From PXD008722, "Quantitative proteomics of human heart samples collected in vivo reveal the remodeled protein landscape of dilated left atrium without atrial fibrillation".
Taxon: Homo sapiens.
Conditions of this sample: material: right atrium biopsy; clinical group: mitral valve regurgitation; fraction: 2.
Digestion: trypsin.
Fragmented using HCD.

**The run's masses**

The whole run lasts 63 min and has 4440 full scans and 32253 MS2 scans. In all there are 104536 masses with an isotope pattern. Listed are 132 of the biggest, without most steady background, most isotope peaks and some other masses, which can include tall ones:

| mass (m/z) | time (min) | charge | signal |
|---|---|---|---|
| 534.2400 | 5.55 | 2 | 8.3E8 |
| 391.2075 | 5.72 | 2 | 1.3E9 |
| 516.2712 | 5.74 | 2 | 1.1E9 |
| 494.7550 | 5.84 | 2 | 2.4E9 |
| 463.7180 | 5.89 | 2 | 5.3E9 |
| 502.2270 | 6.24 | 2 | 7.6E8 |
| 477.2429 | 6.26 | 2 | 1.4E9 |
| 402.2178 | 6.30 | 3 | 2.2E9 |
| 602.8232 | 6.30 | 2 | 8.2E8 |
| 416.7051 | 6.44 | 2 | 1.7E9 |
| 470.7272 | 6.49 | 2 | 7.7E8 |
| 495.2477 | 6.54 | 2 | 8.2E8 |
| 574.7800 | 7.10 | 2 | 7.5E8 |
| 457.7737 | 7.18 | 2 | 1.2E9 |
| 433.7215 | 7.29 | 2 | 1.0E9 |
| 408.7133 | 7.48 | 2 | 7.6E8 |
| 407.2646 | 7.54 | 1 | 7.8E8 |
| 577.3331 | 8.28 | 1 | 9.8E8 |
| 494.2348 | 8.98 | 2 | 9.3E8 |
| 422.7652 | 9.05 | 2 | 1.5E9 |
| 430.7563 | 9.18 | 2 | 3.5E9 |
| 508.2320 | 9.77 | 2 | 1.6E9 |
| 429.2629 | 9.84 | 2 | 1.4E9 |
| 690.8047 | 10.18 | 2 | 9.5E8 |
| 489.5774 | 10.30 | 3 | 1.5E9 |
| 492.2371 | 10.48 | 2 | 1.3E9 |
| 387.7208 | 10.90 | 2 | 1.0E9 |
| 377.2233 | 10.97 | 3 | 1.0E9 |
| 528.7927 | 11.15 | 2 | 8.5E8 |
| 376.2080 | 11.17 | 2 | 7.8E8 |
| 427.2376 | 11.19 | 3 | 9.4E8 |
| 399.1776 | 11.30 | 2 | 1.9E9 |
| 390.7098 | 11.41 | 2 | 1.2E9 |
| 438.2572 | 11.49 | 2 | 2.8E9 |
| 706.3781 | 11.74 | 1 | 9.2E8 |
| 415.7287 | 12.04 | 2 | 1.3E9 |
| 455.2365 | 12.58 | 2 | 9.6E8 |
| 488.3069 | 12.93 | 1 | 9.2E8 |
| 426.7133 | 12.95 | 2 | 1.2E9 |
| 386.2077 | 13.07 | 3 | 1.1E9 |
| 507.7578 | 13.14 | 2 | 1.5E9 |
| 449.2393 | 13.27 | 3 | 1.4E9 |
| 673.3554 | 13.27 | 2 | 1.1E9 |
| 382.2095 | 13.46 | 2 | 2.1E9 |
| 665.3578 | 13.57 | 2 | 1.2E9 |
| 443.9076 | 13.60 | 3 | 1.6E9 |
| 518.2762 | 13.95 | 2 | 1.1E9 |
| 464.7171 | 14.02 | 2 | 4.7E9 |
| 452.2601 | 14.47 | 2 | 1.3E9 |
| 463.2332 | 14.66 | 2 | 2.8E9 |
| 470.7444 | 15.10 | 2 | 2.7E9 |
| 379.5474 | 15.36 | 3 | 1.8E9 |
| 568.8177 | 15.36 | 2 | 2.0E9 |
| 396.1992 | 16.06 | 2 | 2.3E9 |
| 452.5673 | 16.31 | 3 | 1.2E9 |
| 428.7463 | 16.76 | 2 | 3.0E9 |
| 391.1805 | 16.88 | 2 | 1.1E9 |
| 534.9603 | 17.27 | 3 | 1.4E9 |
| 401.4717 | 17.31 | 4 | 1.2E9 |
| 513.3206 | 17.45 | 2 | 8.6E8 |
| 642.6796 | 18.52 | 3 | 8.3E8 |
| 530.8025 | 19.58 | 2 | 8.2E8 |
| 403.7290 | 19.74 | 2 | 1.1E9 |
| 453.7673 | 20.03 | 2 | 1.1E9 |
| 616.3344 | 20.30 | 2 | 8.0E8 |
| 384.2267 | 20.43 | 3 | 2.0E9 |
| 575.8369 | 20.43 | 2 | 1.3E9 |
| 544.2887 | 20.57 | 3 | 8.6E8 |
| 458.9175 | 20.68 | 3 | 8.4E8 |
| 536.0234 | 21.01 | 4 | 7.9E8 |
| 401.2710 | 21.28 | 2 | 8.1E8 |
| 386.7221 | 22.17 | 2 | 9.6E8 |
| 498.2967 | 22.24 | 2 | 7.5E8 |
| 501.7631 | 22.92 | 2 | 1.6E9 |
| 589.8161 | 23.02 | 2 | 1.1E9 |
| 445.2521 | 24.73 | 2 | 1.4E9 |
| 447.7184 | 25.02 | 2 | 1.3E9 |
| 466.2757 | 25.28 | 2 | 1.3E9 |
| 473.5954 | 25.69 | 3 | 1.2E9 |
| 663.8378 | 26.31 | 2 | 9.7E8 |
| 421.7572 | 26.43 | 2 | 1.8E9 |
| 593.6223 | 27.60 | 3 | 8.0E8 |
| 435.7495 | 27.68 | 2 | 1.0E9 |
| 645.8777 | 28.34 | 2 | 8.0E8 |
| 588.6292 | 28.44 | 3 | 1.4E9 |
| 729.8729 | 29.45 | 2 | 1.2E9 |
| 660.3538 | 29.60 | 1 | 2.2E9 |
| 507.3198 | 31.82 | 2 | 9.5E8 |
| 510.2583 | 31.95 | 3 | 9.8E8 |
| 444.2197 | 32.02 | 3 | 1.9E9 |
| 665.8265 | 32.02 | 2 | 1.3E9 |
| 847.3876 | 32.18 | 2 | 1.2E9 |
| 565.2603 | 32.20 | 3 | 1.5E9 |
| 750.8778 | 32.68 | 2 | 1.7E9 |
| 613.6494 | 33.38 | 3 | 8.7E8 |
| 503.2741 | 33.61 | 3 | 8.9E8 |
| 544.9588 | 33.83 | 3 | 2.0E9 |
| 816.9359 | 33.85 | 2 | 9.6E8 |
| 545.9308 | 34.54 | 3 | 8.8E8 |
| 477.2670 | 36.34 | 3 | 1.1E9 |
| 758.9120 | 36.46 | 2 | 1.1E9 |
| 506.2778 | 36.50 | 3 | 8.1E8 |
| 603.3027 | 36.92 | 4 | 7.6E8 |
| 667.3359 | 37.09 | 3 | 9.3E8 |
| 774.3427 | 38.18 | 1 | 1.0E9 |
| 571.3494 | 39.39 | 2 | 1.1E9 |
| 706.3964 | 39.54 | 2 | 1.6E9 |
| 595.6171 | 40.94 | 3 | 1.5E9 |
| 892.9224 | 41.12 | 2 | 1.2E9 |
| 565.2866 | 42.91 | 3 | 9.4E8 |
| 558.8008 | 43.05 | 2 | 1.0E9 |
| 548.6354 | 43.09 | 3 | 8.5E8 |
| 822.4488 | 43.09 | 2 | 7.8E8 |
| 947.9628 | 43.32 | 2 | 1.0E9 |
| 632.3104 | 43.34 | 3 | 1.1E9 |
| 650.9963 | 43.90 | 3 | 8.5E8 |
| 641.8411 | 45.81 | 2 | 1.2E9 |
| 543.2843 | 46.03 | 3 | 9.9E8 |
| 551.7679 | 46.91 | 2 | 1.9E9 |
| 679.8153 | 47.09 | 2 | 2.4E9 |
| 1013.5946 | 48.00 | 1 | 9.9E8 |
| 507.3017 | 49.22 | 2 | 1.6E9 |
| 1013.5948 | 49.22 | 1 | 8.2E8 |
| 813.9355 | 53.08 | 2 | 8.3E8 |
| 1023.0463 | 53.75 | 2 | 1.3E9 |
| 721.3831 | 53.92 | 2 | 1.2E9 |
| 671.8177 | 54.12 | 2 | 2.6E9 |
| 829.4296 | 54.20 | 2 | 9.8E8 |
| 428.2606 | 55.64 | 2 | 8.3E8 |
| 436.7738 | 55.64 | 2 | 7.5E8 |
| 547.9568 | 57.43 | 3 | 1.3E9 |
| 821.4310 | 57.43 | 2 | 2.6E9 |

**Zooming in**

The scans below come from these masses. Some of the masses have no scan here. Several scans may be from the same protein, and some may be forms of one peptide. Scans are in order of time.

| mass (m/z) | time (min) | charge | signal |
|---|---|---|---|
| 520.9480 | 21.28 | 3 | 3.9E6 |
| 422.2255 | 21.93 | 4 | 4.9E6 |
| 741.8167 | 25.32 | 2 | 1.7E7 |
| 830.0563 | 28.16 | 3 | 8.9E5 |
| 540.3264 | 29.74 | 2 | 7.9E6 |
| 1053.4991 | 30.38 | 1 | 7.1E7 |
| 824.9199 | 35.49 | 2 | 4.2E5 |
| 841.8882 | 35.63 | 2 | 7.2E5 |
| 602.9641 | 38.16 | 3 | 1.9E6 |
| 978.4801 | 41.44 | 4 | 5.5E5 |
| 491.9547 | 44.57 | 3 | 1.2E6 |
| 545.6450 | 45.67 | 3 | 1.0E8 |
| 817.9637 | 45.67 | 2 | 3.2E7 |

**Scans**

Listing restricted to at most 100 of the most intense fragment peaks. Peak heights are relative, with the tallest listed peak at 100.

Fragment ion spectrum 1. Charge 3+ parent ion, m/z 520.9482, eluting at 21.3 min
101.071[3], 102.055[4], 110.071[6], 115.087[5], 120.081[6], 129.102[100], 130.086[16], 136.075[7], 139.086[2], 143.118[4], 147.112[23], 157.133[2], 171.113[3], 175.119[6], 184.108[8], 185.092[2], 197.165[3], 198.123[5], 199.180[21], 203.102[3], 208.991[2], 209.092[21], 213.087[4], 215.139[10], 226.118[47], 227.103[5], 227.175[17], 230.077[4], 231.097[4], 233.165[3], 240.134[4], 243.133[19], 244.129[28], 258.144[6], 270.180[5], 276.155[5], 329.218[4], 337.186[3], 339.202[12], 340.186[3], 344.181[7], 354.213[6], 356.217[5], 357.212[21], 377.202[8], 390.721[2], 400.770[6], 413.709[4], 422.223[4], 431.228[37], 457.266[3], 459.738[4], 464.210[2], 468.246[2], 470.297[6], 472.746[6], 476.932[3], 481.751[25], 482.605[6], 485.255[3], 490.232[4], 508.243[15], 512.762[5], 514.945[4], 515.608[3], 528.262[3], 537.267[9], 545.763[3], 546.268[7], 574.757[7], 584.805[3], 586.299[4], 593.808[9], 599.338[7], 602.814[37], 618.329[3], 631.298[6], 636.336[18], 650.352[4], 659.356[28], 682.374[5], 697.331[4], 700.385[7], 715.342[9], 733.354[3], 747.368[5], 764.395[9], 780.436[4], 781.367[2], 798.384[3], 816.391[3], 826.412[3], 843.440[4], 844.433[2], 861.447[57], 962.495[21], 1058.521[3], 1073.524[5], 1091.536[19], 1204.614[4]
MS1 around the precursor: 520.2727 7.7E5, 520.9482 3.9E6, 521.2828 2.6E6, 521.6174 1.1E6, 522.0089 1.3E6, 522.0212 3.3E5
Marked peaks:
mz,ion
147.112,y1
276.155,y2
377.202,y3
508.243,y4
636.336,y5
764.395,y6
861.447,y7
431.228,y7(2+)
962.495,y8
481.751,y8(2+)
1091.536,y9
546.268,y9(2+)
1204.614,y10
602.814,y10(2+)
659.356,y11(2+)
482.605,y12(3+)
244.129,b2
357.212,b3
470.297,b4
599.338,b5
700.385,b6
129.102,y1-18
130.086,y1-17
258.144,y2-18
490.232,y4-18
618.329,y5-18
747.368,y6-17
843.440,y7-18
422.223,y7-18(2+)
472.746,y8-18(2+)
1073.524,y9-18
537.267,y9-18(2+)
593.808,y10-18(2+)
650.352,y11-18(2+)
226.118,b2-18
227.103,b2-17
339.202,b3-18
340.186,b3-17
682.374,b6-18
329.218,a3
514.945,precursor-18(3+)
199.180,int(IL-28)
203.102,int(ET-28)
213.087,int(ET-18)
215.139,int(LE-28)
227.175,int(IL)
231.097,int(ET)
243.133,int(LE)
344.181,int(LET)
354.213,int(PQK)
356.217,int(ILE)
457.266,int(ILET)
485.255,int(PQKM)
586.299,int(PQKMT)
715.342,int(PQKMTE)
101.071,imm Q
102.055,imm E
Candidates: {"DKILETPQKMTEK": "99%"}
Source protein: Isoform 4 of Microtubule-associated protein 4 (MAP4, P27816-4) (or a close relative)

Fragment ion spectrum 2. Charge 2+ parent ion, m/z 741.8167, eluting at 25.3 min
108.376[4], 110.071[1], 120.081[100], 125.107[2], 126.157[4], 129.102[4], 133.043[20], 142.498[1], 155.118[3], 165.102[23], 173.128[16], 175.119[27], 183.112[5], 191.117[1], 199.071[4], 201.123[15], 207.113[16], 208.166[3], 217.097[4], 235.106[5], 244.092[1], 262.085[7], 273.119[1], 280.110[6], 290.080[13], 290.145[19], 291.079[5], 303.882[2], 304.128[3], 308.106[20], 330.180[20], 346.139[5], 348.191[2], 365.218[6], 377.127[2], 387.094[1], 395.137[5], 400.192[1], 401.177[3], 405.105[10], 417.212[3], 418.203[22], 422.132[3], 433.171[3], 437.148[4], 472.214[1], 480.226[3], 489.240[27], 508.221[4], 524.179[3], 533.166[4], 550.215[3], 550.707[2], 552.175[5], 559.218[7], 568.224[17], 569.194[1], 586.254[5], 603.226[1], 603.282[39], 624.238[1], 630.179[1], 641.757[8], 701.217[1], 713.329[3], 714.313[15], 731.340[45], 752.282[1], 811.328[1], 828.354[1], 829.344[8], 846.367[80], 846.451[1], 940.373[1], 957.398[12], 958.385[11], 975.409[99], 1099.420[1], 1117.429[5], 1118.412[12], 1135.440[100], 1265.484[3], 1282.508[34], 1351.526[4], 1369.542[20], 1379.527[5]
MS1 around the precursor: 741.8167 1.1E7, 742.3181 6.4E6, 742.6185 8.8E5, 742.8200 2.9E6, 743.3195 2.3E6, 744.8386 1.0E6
Marked peaks:
mz,ion
175.119,y1
290.145,y2
418.203,y3
489.240,y4
603.282,y5
731.340,y6
846.367,y7
975.409,y8
1135.440,y9
568.224,y9(2+)
1282.508,y10
641.757,y10(2+)
1369.542,y11
201.123,b2
348.191,b3
508.221,b4
273.119,y2-17
400.192,y3-18
401.177,y3-17
472.214,y4-17
586.254,y5-17
713.329,y6-18
714.313,y6-17
828.354,y7-18
829.344,y7-17
957.398,y8-18
958.385,y8-17
1117.429,y9-18
1118.412,y9-17
559.218,y9-18(2+)
1265.484,y10-17
1351.526,y11-18
183.112,b2-18
330.180,b3-18
173.128,a2
480.226,a4
207.113,int(SF-28)
217.097,int(SF-18)
235.106,int(SF)
244.092,int(DQ)
262.085,int(C[Carbamidomethyl]E-28)
280.110,int(FC[Carbamidomethyl]-28)
290.080,int(C[Carbamidomethyl]E)
308.106,int(FC[Carbamidomethyl])
377.127,int(SFC[Carbamidomethyl]-18)
387.094,int(C[Carbamidomethyl]ED-18)
395.137,int(SFC[Carbamidomethyl])
405.105,int(C[Carbamidomethyl]ED)
437.148,int(FC[Carbamidomethyl]E)
524.179,int(SFC[Carbamidomethyl]E)
533.166,int(C[Carbamidomethyl]EDQ)
552.175,int(FC[Carbamidomethyl]ED)
120.081,imm F
133.043,imm C(cam)
Candidates: {"LSFC[Carbamidomethyl]EDQNAQDR": "99%"}
Source protein: Isoform 4 of Microtubule-associated protein 4 (MAP4, P27816-4)

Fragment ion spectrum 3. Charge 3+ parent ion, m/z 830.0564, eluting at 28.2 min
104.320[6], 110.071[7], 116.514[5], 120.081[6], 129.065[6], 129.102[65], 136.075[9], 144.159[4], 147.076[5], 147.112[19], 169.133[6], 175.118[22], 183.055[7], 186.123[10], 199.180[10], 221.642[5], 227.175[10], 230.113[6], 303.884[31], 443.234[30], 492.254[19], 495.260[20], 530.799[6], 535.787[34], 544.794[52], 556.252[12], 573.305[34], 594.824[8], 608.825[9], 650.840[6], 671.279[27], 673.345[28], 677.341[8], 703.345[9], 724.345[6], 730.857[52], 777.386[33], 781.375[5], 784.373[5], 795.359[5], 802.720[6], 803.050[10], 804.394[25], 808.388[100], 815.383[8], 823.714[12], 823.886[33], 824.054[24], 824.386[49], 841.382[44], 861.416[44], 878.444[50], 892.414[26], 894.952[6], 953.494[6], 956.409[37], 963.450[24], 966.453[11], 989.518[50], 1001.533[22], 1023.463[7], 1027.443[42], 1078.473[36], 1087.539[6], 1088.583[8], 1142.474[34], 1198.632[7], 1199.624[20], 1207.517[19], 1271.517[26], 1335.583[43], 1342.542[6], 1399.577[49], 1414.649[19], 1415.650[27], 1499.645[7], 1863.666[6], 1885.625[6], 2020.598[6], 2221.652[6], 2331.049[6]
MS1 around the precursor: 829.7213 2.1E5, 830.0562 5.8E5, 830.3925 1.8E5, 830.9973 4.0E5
Marked peaks:
mz,ion
175.118,y1
556.252,y4
671.279,y5
841.382,y7
956.409,y8
1027.443,y9
1142.474,y10
1271.517,y11
1342.542,y12
1399.577,y13
443.234,b5
703.345,b7
804.394,b8
861.416,b9
989.518,b10
495.260,b10(2+)
1088.583,b11
544.794,b11(2+)
573.305,b12(2+)
608.825,b13(2+)
673.345,b14(2+)
730.857,b15(2+)
823.886,b17(2+)
966.453,b20(2+)
492.254,y4-64
777.386,y7-64
892.414,y8-64
963.450,y9-64
1078.473,y10-64
1207.517,y11-64
1335.583,y13-64
535.787,b11-18(2+)
1198.632,b13-18
1199.624,b13-17
815.383,b17-17(2+)
808.388,precursor-64(3+)
823.714,precursor-18(3+)
824.054,precursor-17(3+)
129.065,int(GA)
186.123,int(GK)
230.113,int(TGA)
136.075,imm Y
824.386,precursor-17(3+) 13C
Candidates: {"GTGARPYTGKVGAEDADGIDM[Oxidation]AYR at M+1": "99%"}
Source protein: Alanine--tRNA ligase, cytoplasmic (AARS1, P49588)

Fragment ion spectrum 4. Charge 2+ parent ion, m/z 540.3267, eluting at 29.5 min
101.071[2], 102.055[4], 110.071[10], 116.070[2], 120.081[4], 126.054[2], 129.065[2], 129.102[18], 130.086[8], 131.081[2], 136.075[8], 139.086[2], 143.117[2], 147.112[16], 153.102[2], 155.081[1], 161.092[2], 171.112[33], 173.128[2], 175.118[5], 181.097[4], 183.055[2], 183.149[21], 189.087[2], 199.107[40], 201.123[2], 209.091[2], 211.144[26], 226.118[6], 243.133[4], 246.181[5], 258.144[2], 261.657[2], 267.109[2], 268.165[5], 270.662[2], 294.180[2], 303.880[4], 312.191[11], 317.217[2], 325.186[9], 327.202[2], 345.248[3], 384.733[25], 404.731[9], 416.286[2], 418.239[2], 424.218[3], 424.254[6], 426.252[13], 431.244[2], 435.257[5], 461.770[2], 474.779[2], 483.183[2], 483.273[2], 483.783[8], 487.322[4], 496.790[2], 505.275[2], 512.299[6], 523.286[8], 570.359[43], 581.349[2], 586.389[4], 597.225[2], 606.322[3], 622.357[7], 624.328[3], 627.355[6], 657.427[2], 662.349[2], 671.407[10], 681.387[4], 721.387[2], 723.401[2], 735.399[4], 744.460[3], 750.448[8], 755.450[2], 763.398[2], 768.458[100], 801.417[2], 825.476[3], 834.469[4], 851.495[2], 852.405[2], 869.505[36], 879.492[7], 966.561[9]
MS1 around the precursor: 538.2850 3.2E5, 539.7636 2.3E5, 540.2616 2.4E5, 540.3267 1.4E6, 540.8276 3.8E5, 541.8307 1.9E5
Marked peaks:
mz,ion
147.112,y1
246.181,y2
345.248,y3
570.359,y5
671.407,y6
768.458,y7
384.733,y7(2+)
869.505,y8
435.257,y8(2+)
966.561,y9
483.783,y9(2+)
211.144,b2
312.191,b3
735.399,b7
834.469,b8
129.102,y1-18
130.086,y1-17
327.202,y6-18(2+)
750.448,y7-18
851.495,y8-18
426.252,y8-18(2+)
474.779,y9-18(2+)
294.180,b3-18
183.149,a2
171.112,int(PT-28)
181.097,int(PT-18)
199.107,int(PT)
226.118,int(PQ)
325.186,int(PQV)
424.218,int(PTPQ)
424.254,int(PQVV)
523.286,int(PTPQV)
622.357,int(PTPQVV)
101.071,imm Q
Candidates: {"LPTPTPQVVK": "99%"}
Source protein: Isoform 4 of Microtubule-associated protein 4 (MAP4, P27816-4)

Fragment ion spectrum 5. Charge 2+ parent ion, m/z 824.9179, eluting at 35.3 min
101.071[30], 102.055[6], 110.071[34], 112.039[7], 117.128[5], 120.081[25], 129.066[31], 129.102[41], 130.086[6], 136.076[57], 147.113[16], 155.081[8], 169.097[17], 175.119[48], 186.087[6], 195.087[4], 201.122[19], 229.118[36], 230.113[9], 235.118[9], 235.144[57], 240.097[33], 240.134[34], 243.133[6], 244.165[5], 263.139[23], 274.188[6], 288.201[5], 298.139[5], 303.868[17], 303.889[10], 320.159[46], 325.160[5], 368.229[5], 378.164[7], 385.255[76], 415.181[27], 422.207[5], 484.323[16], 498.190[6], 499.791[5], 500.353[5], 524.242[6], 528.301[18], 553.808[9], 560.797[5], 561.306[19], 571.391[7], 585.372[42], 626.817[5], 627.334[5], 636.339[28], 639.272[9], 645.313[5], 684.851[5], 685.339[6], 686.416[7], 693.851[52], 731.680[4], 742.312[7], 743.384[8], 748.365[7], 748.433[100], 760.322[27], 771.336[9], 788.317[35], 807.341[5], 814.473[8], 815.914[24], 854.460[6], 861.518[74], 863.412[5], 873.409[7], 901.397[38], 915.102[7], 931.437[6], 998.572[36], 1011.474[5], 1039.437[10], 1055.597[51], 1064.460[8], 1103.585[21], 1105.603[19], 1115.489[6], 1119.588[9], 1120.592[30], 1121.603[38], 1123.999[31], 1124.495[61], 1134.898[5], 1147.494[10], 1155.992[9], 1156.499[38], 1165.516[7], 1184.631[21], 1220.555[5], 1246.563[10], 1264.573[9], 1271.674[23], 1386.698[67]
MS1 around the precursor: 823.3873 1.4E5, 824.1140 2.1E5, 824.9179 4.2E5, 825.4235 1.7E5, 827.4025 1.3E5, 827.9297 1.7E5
Marked peaks:
mz,ion
175.119,y1
288.201,y2
385.255,y3
484.323,y4
585.372,y5
748.433,y6
861.518,y7
998.572,y8
499.791,y8(2+)
1055.597,y9
528.301,y9(2+)
1184.631,y10
1271.674,y11
636.339,y11(2+)
1386.698,y12
693.851,y12(2+)
743.384,y13(2+)
263.139,b2
378.164,b3
788.317,b7
901.397,b8
1064.460,b9
1165.516,b10
1264.573,b11
368.229,y3-17
627.334,y11-18(2+)
684.851,y12-18(2+)
685.339,y12-17(2+)
1147.494,b10-18
1246.563,b11-18
235.144,a2
760.322,a7
873.409,a8
815.914,precursor-18(2+)
195.087,int(GH)
201.122,int(TV)
102.055,imm E
110.071,imm H
136.076,imm Y
Candidates: {"YVDSEGHLYTVPIR": "99%"}
Source protein: Caveolin-1 (CAV1, Q03135)

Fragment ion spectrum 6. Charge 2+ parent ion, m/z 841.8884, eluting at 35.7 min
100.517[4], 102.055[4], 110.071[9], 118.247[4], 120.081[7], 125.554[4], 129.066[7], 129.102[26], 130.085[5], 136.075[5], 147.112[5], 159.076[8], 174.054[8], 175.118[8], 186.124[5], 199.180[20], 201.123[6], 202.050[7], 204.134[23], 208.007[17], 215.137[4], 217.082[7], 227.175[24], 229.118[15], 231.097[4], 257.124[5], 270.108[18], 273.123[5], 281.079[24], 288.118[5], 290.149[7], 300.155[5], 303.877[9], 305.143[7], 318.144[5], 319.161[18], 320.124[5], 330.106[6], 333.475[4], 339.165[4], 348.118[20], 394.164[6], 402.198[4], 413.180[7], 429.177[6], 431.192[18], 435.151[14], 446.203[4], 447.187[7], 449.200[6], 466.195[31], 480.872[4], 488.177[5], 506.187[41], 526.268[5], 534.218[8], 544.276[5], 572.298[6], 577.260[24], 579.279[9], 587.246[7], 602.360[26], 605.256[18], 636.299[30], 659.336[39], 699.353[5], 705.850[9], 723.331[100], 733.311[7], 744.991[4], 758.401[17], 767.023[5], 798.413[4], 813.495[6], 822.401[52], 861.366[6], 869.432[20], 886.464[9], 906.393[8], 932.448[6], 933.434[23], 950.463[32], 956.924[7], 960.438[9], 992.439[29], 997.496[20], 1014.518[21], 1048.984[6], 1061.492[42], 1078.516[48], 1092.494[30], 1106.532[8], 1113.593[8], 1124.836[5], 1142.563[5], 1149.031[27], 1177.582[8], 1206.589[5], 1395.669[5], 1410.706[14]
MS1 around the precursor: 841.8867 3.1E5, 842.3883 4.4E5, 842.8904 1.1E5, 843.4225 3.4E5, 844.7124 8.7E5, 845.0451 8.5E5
Marked peaks:
mz,ion
147.112,y1
204.134,y2
319.161,y3
466.195,y4
579.279,y5
636.299,y6
723.331,y7
822.401,y8
950.463,y9
1078.516,y10
1177.582,y11
159.076,b2
288.118,b3
506.187,b4
605.256,b5
733.311,b6
861.366,b7
960.438,b8
129.102,y1-18
130.085,y1-17
186.124,y2-18
402.198,y4-64
572.298,y6-64
659.336,y7-64
758.401,y8-64
886.464,y9-64
932.448,y9-18
933.434,y9-17
1014.518,y10-64
1061.492,y10-17
1113.593,y11-64
270.108,b3-18
488.177,b4-18
587.246,b5-18
577.260,a5
217.082,int(SE)
257.124,int(QQ)
290.149,int(W[Dioxidation]V-28)
318.144,int(W[Dioxidation]V)
320.124,int(EW[Dioxidation]-28)
330.106,int(EW[Dioxidation]-18)
348.118,int(EW[Dioxidation])
429.177,int(EW[Dioxidation]V-18)
435.151,int(SEW[Dioxidation])
446.203,int(W[Dioxidation]VQ)
447.187,int(EW[Dioxidation]V)
534.218,int(SEW[Dioxidation]V)
102.055,imm E
Candidates: {"ASEW[Dioxidation]VQQVSGLM[Oxidation]DGK": "90%"}
Source protein: Alanine--tRNA ligase, cytoplasmic (AARS1, P49588)

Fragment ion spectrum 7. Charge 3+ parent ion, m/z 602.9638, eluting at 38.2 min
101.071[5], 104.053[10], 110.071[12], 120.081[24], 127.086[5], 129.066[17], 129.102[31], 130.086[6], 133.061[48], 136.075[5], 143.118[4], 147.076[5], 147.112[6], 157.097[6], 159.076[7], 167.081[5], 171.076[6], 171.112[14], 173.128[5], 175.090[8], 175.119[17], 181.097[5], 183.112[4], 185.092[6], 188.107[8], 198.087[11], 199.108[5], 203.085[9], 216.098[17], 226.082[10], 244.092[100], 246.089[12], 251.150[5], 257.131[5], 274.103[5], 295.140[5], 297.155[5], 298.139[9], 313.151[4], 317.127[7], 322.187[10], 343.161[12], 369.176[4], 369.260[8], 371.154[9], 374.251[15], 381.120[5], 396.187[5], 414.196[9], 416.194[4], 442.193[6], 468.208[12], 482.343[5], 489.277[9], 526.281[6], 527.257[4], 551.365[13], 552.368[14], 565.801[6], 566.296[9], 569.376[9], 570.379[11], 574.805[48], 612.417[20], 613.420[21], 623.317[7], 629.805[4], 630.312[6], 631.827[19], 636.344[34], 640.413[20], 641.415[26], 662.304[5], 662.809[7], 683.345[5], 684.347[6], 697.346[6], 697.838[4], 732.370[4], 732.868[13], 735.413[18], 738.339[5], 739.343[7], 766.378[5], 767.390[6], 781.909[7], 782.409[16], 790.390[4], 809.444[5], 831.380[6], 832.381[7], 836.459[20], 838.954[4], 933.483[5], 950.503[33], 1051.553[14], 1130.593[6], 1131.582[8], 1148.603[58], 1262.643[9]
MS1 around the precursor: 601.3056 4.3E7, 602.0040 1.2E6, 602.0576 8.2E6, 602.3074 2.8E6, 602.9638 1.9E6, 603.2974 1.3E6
Marked peaks:
mz,ion
175.119,y1
374.251,y3
489.277,y4
636.344,y5
735.413,y6
836.459,y7
950.503,y8
1051.553,y9
526.281,y9(2+)
1148.603,y10
574.805,y10(2+)
1262.643,y11
631.827,y11(2+)
697.346,y12(2+)
732.868,y13(2+)
244.092,b2
343.161,b3
414.196,b4
933.483,y8-17
1130.593,y10-18
1131.582,y10-17
565.801,y10-18(2+)
566.296,y10-17(2+)
623.317,y11-17(2+)
226.082,b2-18
396.187,b4-18
216.098,a2
143.118,int(VA-28)
171.112,int(VA)
175.090,int(AM-28)
181.097,int(PT-18)
199.108,int(PT)
203.085,int(AM)
246.089,int(MN)
295.140,int(NPT-18)
313.151,int(NPT)
317.127,int(AMN)
416.194,int(VAMN)
101.071,imm Q
104.053,imm M
120.081,imm F
Candidates: {"N[Deamidated]QVAMNPTNTVFDAKR": "60%", "NQ[Deamidated]VAMNPTNTVFDAKR": "40%"}
Source protein: Heat shock cognate 71 kDa protein (HSPA8, P11142)

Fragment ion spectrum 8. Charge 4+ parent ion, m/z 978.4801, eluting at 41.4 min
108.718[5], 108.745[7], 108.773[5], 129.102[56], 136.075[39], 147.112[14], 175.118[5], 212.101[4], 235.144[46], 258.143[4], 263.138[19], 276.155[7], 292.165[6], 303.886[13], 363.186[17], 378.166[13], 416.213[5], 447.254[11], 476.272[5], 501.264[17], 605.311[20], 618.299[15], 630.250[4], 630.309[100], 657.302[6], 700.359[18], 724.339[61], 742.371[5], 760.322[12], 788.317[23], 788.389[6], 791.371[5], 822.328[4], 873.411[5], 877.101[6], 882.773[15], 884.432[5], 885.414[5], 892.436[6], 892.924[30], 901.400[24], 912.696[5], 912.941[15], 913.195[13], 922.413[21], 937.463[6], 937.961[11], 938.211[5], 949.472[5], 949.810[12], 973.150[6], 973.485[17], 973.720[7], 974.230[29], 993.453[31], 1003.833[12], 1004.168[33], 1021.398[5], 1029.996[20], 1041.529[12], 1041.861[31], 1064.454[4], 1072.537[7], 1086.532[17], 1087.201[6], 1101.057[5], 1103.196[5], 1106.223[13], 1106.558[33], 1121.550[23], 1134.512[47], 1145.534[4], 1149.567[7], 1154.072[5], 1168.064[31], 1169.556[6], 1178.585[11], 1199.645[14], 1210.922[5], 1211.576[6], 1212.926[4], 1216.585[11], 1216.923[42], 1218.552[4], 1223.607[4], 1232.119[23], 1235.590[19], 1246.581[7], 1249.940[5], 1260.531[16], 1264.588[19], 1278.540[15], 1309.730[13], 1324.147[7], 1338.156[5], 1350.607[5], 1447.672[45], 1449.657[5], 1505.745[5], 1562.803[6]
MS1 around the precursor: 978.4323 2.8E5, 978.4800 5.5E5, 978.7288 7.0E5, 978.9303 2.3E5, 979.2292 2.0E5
Marked peaks:
mz,ion
147.112,y1
276.155,y2
363.186,y3
476.272,y4
605.311,y5
791.371,y7
922.413,y8
993.453,y9
1121.550,y10
1235.590,y11
618.299,y11(2+)
1350.607,y12
1447.672,y13
724.339,y13(2+)
788.389,y14(2+)
882.773,y23(3+)
949.472,y25(3+)
1003.833,y26(3+)
1041.529,y27(3+)
1087.201,y28(3+)
1106.223,y29(3+)
1216.585,y32(3+)
912.696,y32(4+)
937.463,y33(4+)
263.138,b2
378.166,b3
788.317,b7
901.400,b8
1064.454,b9
1264.588,b11
1029.996,b18(2+)
1086.532,b19(2+)
1168.064,b20(2+)
1232.119,b21(2+)
1338.156,b23(2+)
892.436,b23(3+)
973.150,b25(3+)
1145.534,b30(3+)
129.102,y1-18
258.143,y2-18
1218.552,y11-17
1246.581,b11-18
1223.607,b21-17(2+)
235.144,a2
760.322,a7
873.411,a8
973.720,precursor-18(4+)
292.165,int(YK)
657.302,int(PN[Deamidated]NKAM)
136.075,imm Y
912.941,y32(4+) 13C
913.195,y32(4+) 13C2
949.810,y25(3+) 13C
973.485,b25(3+) 13C
1004.168,y26(3+) 13C
1041.861,y27(3+) 13C
1106.558,y29(3+) 13C
1216.923,y32(3+) 13C
Candidates: {"YVDSEGHLYTVPIREQGNIYKPN[Deamidated]NKAMADELSEK at M+1": "90%"}
Source protein: Caveolin-1 (CAV1, Q03135)

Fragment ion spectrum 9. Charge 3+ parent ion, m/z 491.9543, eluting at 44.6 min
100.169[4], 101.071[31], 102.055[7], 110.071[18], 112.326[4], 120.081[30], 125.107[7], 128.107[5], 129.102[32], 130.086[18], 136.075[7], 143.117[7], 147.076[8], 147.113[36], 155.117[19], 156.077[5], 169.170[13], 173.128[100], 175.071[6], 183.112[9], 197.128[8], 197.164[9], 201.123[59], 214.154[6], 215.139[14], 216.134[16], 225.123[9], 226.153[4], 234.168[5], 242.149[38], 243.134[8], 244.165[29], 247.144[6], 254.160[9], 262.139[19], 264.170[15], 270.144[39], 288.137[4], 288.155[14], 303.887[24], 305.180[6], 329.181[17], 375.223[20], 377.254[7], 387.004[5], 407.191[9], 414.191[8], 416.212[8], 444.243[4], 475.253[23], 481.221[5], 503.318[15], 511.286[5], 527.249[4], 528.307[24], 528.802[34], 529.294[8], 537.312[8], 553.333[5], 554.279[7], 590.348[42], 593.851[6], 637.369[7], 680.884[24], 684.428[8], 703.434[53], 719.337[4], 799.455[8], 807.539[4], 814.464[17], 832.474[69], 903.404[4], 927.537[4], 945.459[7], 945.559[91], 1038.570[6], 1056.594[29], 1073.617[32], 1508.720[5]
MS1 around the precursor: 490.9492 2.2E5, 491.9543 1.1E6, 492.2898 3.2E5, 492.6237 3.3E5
Marked peaks:
mz,ion
147.113,y1
262.139,y2
375.223,y3
503.318,y4
590.348,y5
703.434,y6
832.474,y7
945.559,y8
1073.617,y9
537.312,y9(2+)
593.851,y10(2+)
637.369,y11(2+)
680.884,y12(2+)
201.123,b2
288.155,b3
529.294,b5
129.102,y1-18
130.086,y1-17
814.464,y7-18
1056.594,y9-17
528.307,y9-18(2+)
528.802,y9-17(2+)
183.112,b2-18
270.144,b3-18
511.286,b5-18
173.128,a2
147.076,int(SS-28)
175.071,int(SS)
214.154,int(LQ-28)
215.139,int(LE-28)
216.134,int(SK)
225.123,int(LE-18)
242.149,int(LQ)
243.134,int(LE)
329.181,int(SLQ)
416.212,int(SSLQ)
444.243,int(SKLD)
101.071,imm Q
102.055,imm E
Candidates: {"LSSLQLELSKLDK": "99%"}
Source protein: Valine--tRNA ligase, mitochondrial (VARS2, Q5ST30)

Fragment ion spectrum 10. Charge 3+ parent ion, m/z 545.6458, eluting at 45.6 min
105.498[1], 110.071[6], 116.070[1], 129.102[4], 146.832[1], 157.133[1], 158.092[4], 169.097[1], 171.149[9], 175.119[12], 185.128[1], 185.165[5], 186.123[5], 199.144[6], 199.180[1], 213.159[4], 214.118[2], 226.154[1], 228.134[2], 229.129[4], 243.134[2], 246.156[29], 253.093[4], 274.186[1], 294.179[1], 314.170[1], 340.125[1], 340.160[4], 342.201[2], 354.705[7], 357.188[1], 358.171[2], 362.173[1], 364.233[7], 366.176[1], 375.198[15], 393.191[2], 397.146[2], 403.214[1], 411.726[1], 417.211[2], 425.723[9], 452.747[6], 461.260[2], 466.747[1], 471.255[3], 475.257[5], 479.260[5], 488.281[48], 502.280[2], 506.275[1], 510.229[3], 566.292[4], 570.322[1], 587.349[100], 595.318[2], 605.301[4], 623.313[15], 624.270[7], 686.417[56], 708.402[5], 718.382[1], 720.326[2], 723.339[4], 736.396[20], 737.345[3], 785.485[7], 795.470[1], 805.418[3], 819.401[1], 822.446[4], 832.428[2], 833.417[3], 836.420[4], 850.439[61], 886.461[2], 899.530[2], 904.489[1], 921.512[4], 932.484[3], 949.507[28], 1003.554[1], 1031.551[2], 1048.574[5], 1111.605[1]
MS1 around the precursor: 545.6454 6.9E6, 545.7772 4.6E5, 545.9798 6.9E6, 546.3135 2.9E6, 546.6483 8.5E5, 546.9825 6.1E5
Marked peaks:
mz,ion
175.119,y1
246.156,y2
375.198,y3
488.281,y4
587.349,y5
294.179,y5(2+)
686.417,y6
785.485,y7
899.530,y8
364.233,b3
479.260,b4
566.292,b5
623.313,b6
736.396,b7
850.439,b8
425.723,b8(2+)
949.507,b9
475.257,b9(2+)
1048.574,b10
158.092,y1-17
229.129,y2-17
357.188,y3-18
358.171,y3-17
471.255,y4-17
570.322,y5-17
605.301,b6-18
718.382,b7-18
832.428,b8-18
833.417,b8-17
417.211,b8-17(2+)
932.484,b9-17
466.747,b9-17(2+)
1031.551,b10-17
199.180,a2
595.318,a6
708.402,a7
822.446,a8
921.512,a9
171.149,int(VV-28)
185.165,int(VL-28)
186.123,int(NV-28)
199.144,int(VV)
213.159,int(VL)
214.118,int(NV)
228.134,int(LN)
243.134,int(LE)
253.093,int(HD)
314.170,int(LEA)
340.125,int(HDS)
342.201,int(VLE)
366.176,int(LHD)
397.146,int(HDSG)
110.071,imm H
Candidates: {"LLHDSGLNVVVLEAR": "99%"}
Source protein: Amine oxidase [flavin-containing] B (MAOB, P27338)

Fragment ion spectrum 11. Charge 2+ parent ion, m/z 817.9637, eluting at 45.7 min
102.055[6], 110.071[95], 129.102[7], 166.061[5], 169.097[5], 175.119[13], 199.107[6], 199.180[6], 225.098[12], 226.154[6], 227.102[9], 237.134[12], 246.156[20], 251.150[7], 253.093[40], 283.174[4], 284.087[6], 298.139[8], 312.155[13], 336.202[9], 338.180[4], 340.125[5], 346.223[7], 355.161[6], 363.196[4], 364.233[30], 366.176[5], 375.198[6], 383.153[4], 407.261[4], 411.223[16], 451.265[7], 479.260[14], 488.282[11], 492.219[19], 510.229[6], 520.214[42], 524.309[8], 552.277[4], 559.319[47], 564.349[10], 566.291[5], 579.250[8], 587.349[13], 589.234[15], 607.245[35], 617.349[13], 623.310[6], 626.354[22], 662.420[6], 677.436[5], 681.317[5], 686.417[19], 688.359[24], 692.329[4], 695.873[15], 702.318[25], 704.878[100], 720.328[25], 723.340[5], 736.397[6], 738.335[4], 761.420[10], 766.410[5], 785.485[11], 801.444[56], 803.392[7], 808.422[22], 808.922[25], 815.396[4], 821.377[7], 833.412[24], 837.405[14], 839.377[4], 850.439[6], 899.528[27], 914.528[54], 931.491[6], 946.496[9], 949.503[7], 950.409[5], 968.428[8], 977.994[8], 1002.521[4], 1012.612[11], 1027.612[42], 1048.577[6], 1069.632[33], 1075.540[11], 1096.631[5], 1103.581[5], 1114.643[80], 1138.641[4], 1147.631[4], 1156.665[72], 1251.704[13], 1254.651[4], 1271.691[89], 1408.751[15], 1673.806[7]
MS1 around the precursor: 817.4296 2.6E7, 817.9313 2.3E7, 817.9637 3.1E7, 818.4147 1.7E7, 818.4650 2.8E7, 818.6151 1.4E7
The same neutral mass as scan 10, in a different charge state and at about the same time. Shared peaks include that scan's y1, y2, y3, y4, y5, y6, y7 and y8.
Marked peaks:
mz,ion
175.119,y1
246.156,y2
375.198,y3
488.282,y4
587.349,y5
686.417,y6
785.485,y7
899.528,y8
1012.612,y9
1069.632,y10
1156.665,y11
1271.691,y12
1408.751,y13
704.878,y13(2+)
761.420,y14(2+)
364.233,b3
479.260,b4
566.291,b5
623.310,b6
736.397,b7
850.439,b8
949.503,b9
1048.577,b10
695.873,y13-18(2+)
346.223,b3-18
833.412,b8-17
931.491,b9-18
199.180,a2
451.265,a4
225.098,int(HD-28)
251.150,int(LH)
253.093,int(HD)
340.125,int(HDS)
366.176,int(LHD)
102.055,imm E
110.071,imm H
Candidates: {"LLHDSGLNVVVLEAR": "99%"}
Source protein: Amine oxidase [flavin-containing] B (MAOB, P27338)

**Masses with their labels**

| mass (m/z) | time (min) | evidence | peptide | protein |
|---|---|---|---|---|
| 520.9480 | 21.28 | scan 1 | DKILETPQKMTEK | MAP4 (or a close relative) |
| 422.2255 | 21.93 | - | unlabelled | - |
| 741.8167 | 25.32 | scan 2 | LSFC[Carbamidomethyl]EDQNAQDR | MAP4 |
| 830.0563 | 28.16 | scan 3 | GTGARPYTGKVGAEDADGIDM[Oxidation]AYR at M+1 | AARS1 |
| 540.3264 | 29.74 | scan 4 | LPTPTPQVVK | MAP4 |
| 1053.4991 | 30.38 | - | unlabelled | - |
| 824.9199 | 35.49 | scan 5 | YVDSEGHLYTVPIR | CAV1 |
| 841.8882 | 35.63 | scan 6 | ASEW[Dioxidation]VQQVSGLM[Oxidation]DGK | AARS1 |
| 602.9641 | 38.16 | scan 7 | N[Deamidated]QVAMNPTNTVFDAKR (site uncertain) | HSPA8 |
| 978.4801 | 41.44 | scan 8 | YVDSEGHLYTVPIREQGNIYKPN[Deamidated]NKAMADELSEK at M+1 | CAV1 |
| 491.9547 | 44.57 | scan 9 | LSSLQLELSKLDK | VARS2 |
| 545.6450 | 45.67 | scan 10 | LLHDSGLNVVVLEAR | MAOB |
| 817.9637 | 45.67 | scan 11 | LLHDSGLNVVVLEAR | MAOB |

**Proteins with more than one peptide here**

- Scans 1, 2 and 4: 3 peptides of Isoform 4 of Microtubule-associated protein 4 (MAP4, P27816-4). These scans cover residues 50-59, 240-251 and 335-347 of its 872 residues. 1 of the peptides could also come from a close relative.
- Scans 3 and 6: 2 peptides of Alanine--tRNA ligase, cytoplasmic (AARS1, P49588). These scans cover residues 273-296 and 916-930 of its 968 residues.
- Scans 5 and 8: 2 peptides of Caveolin-1 (CAV1, Q03135). These scans cover residues 6-39 of its 178 residues.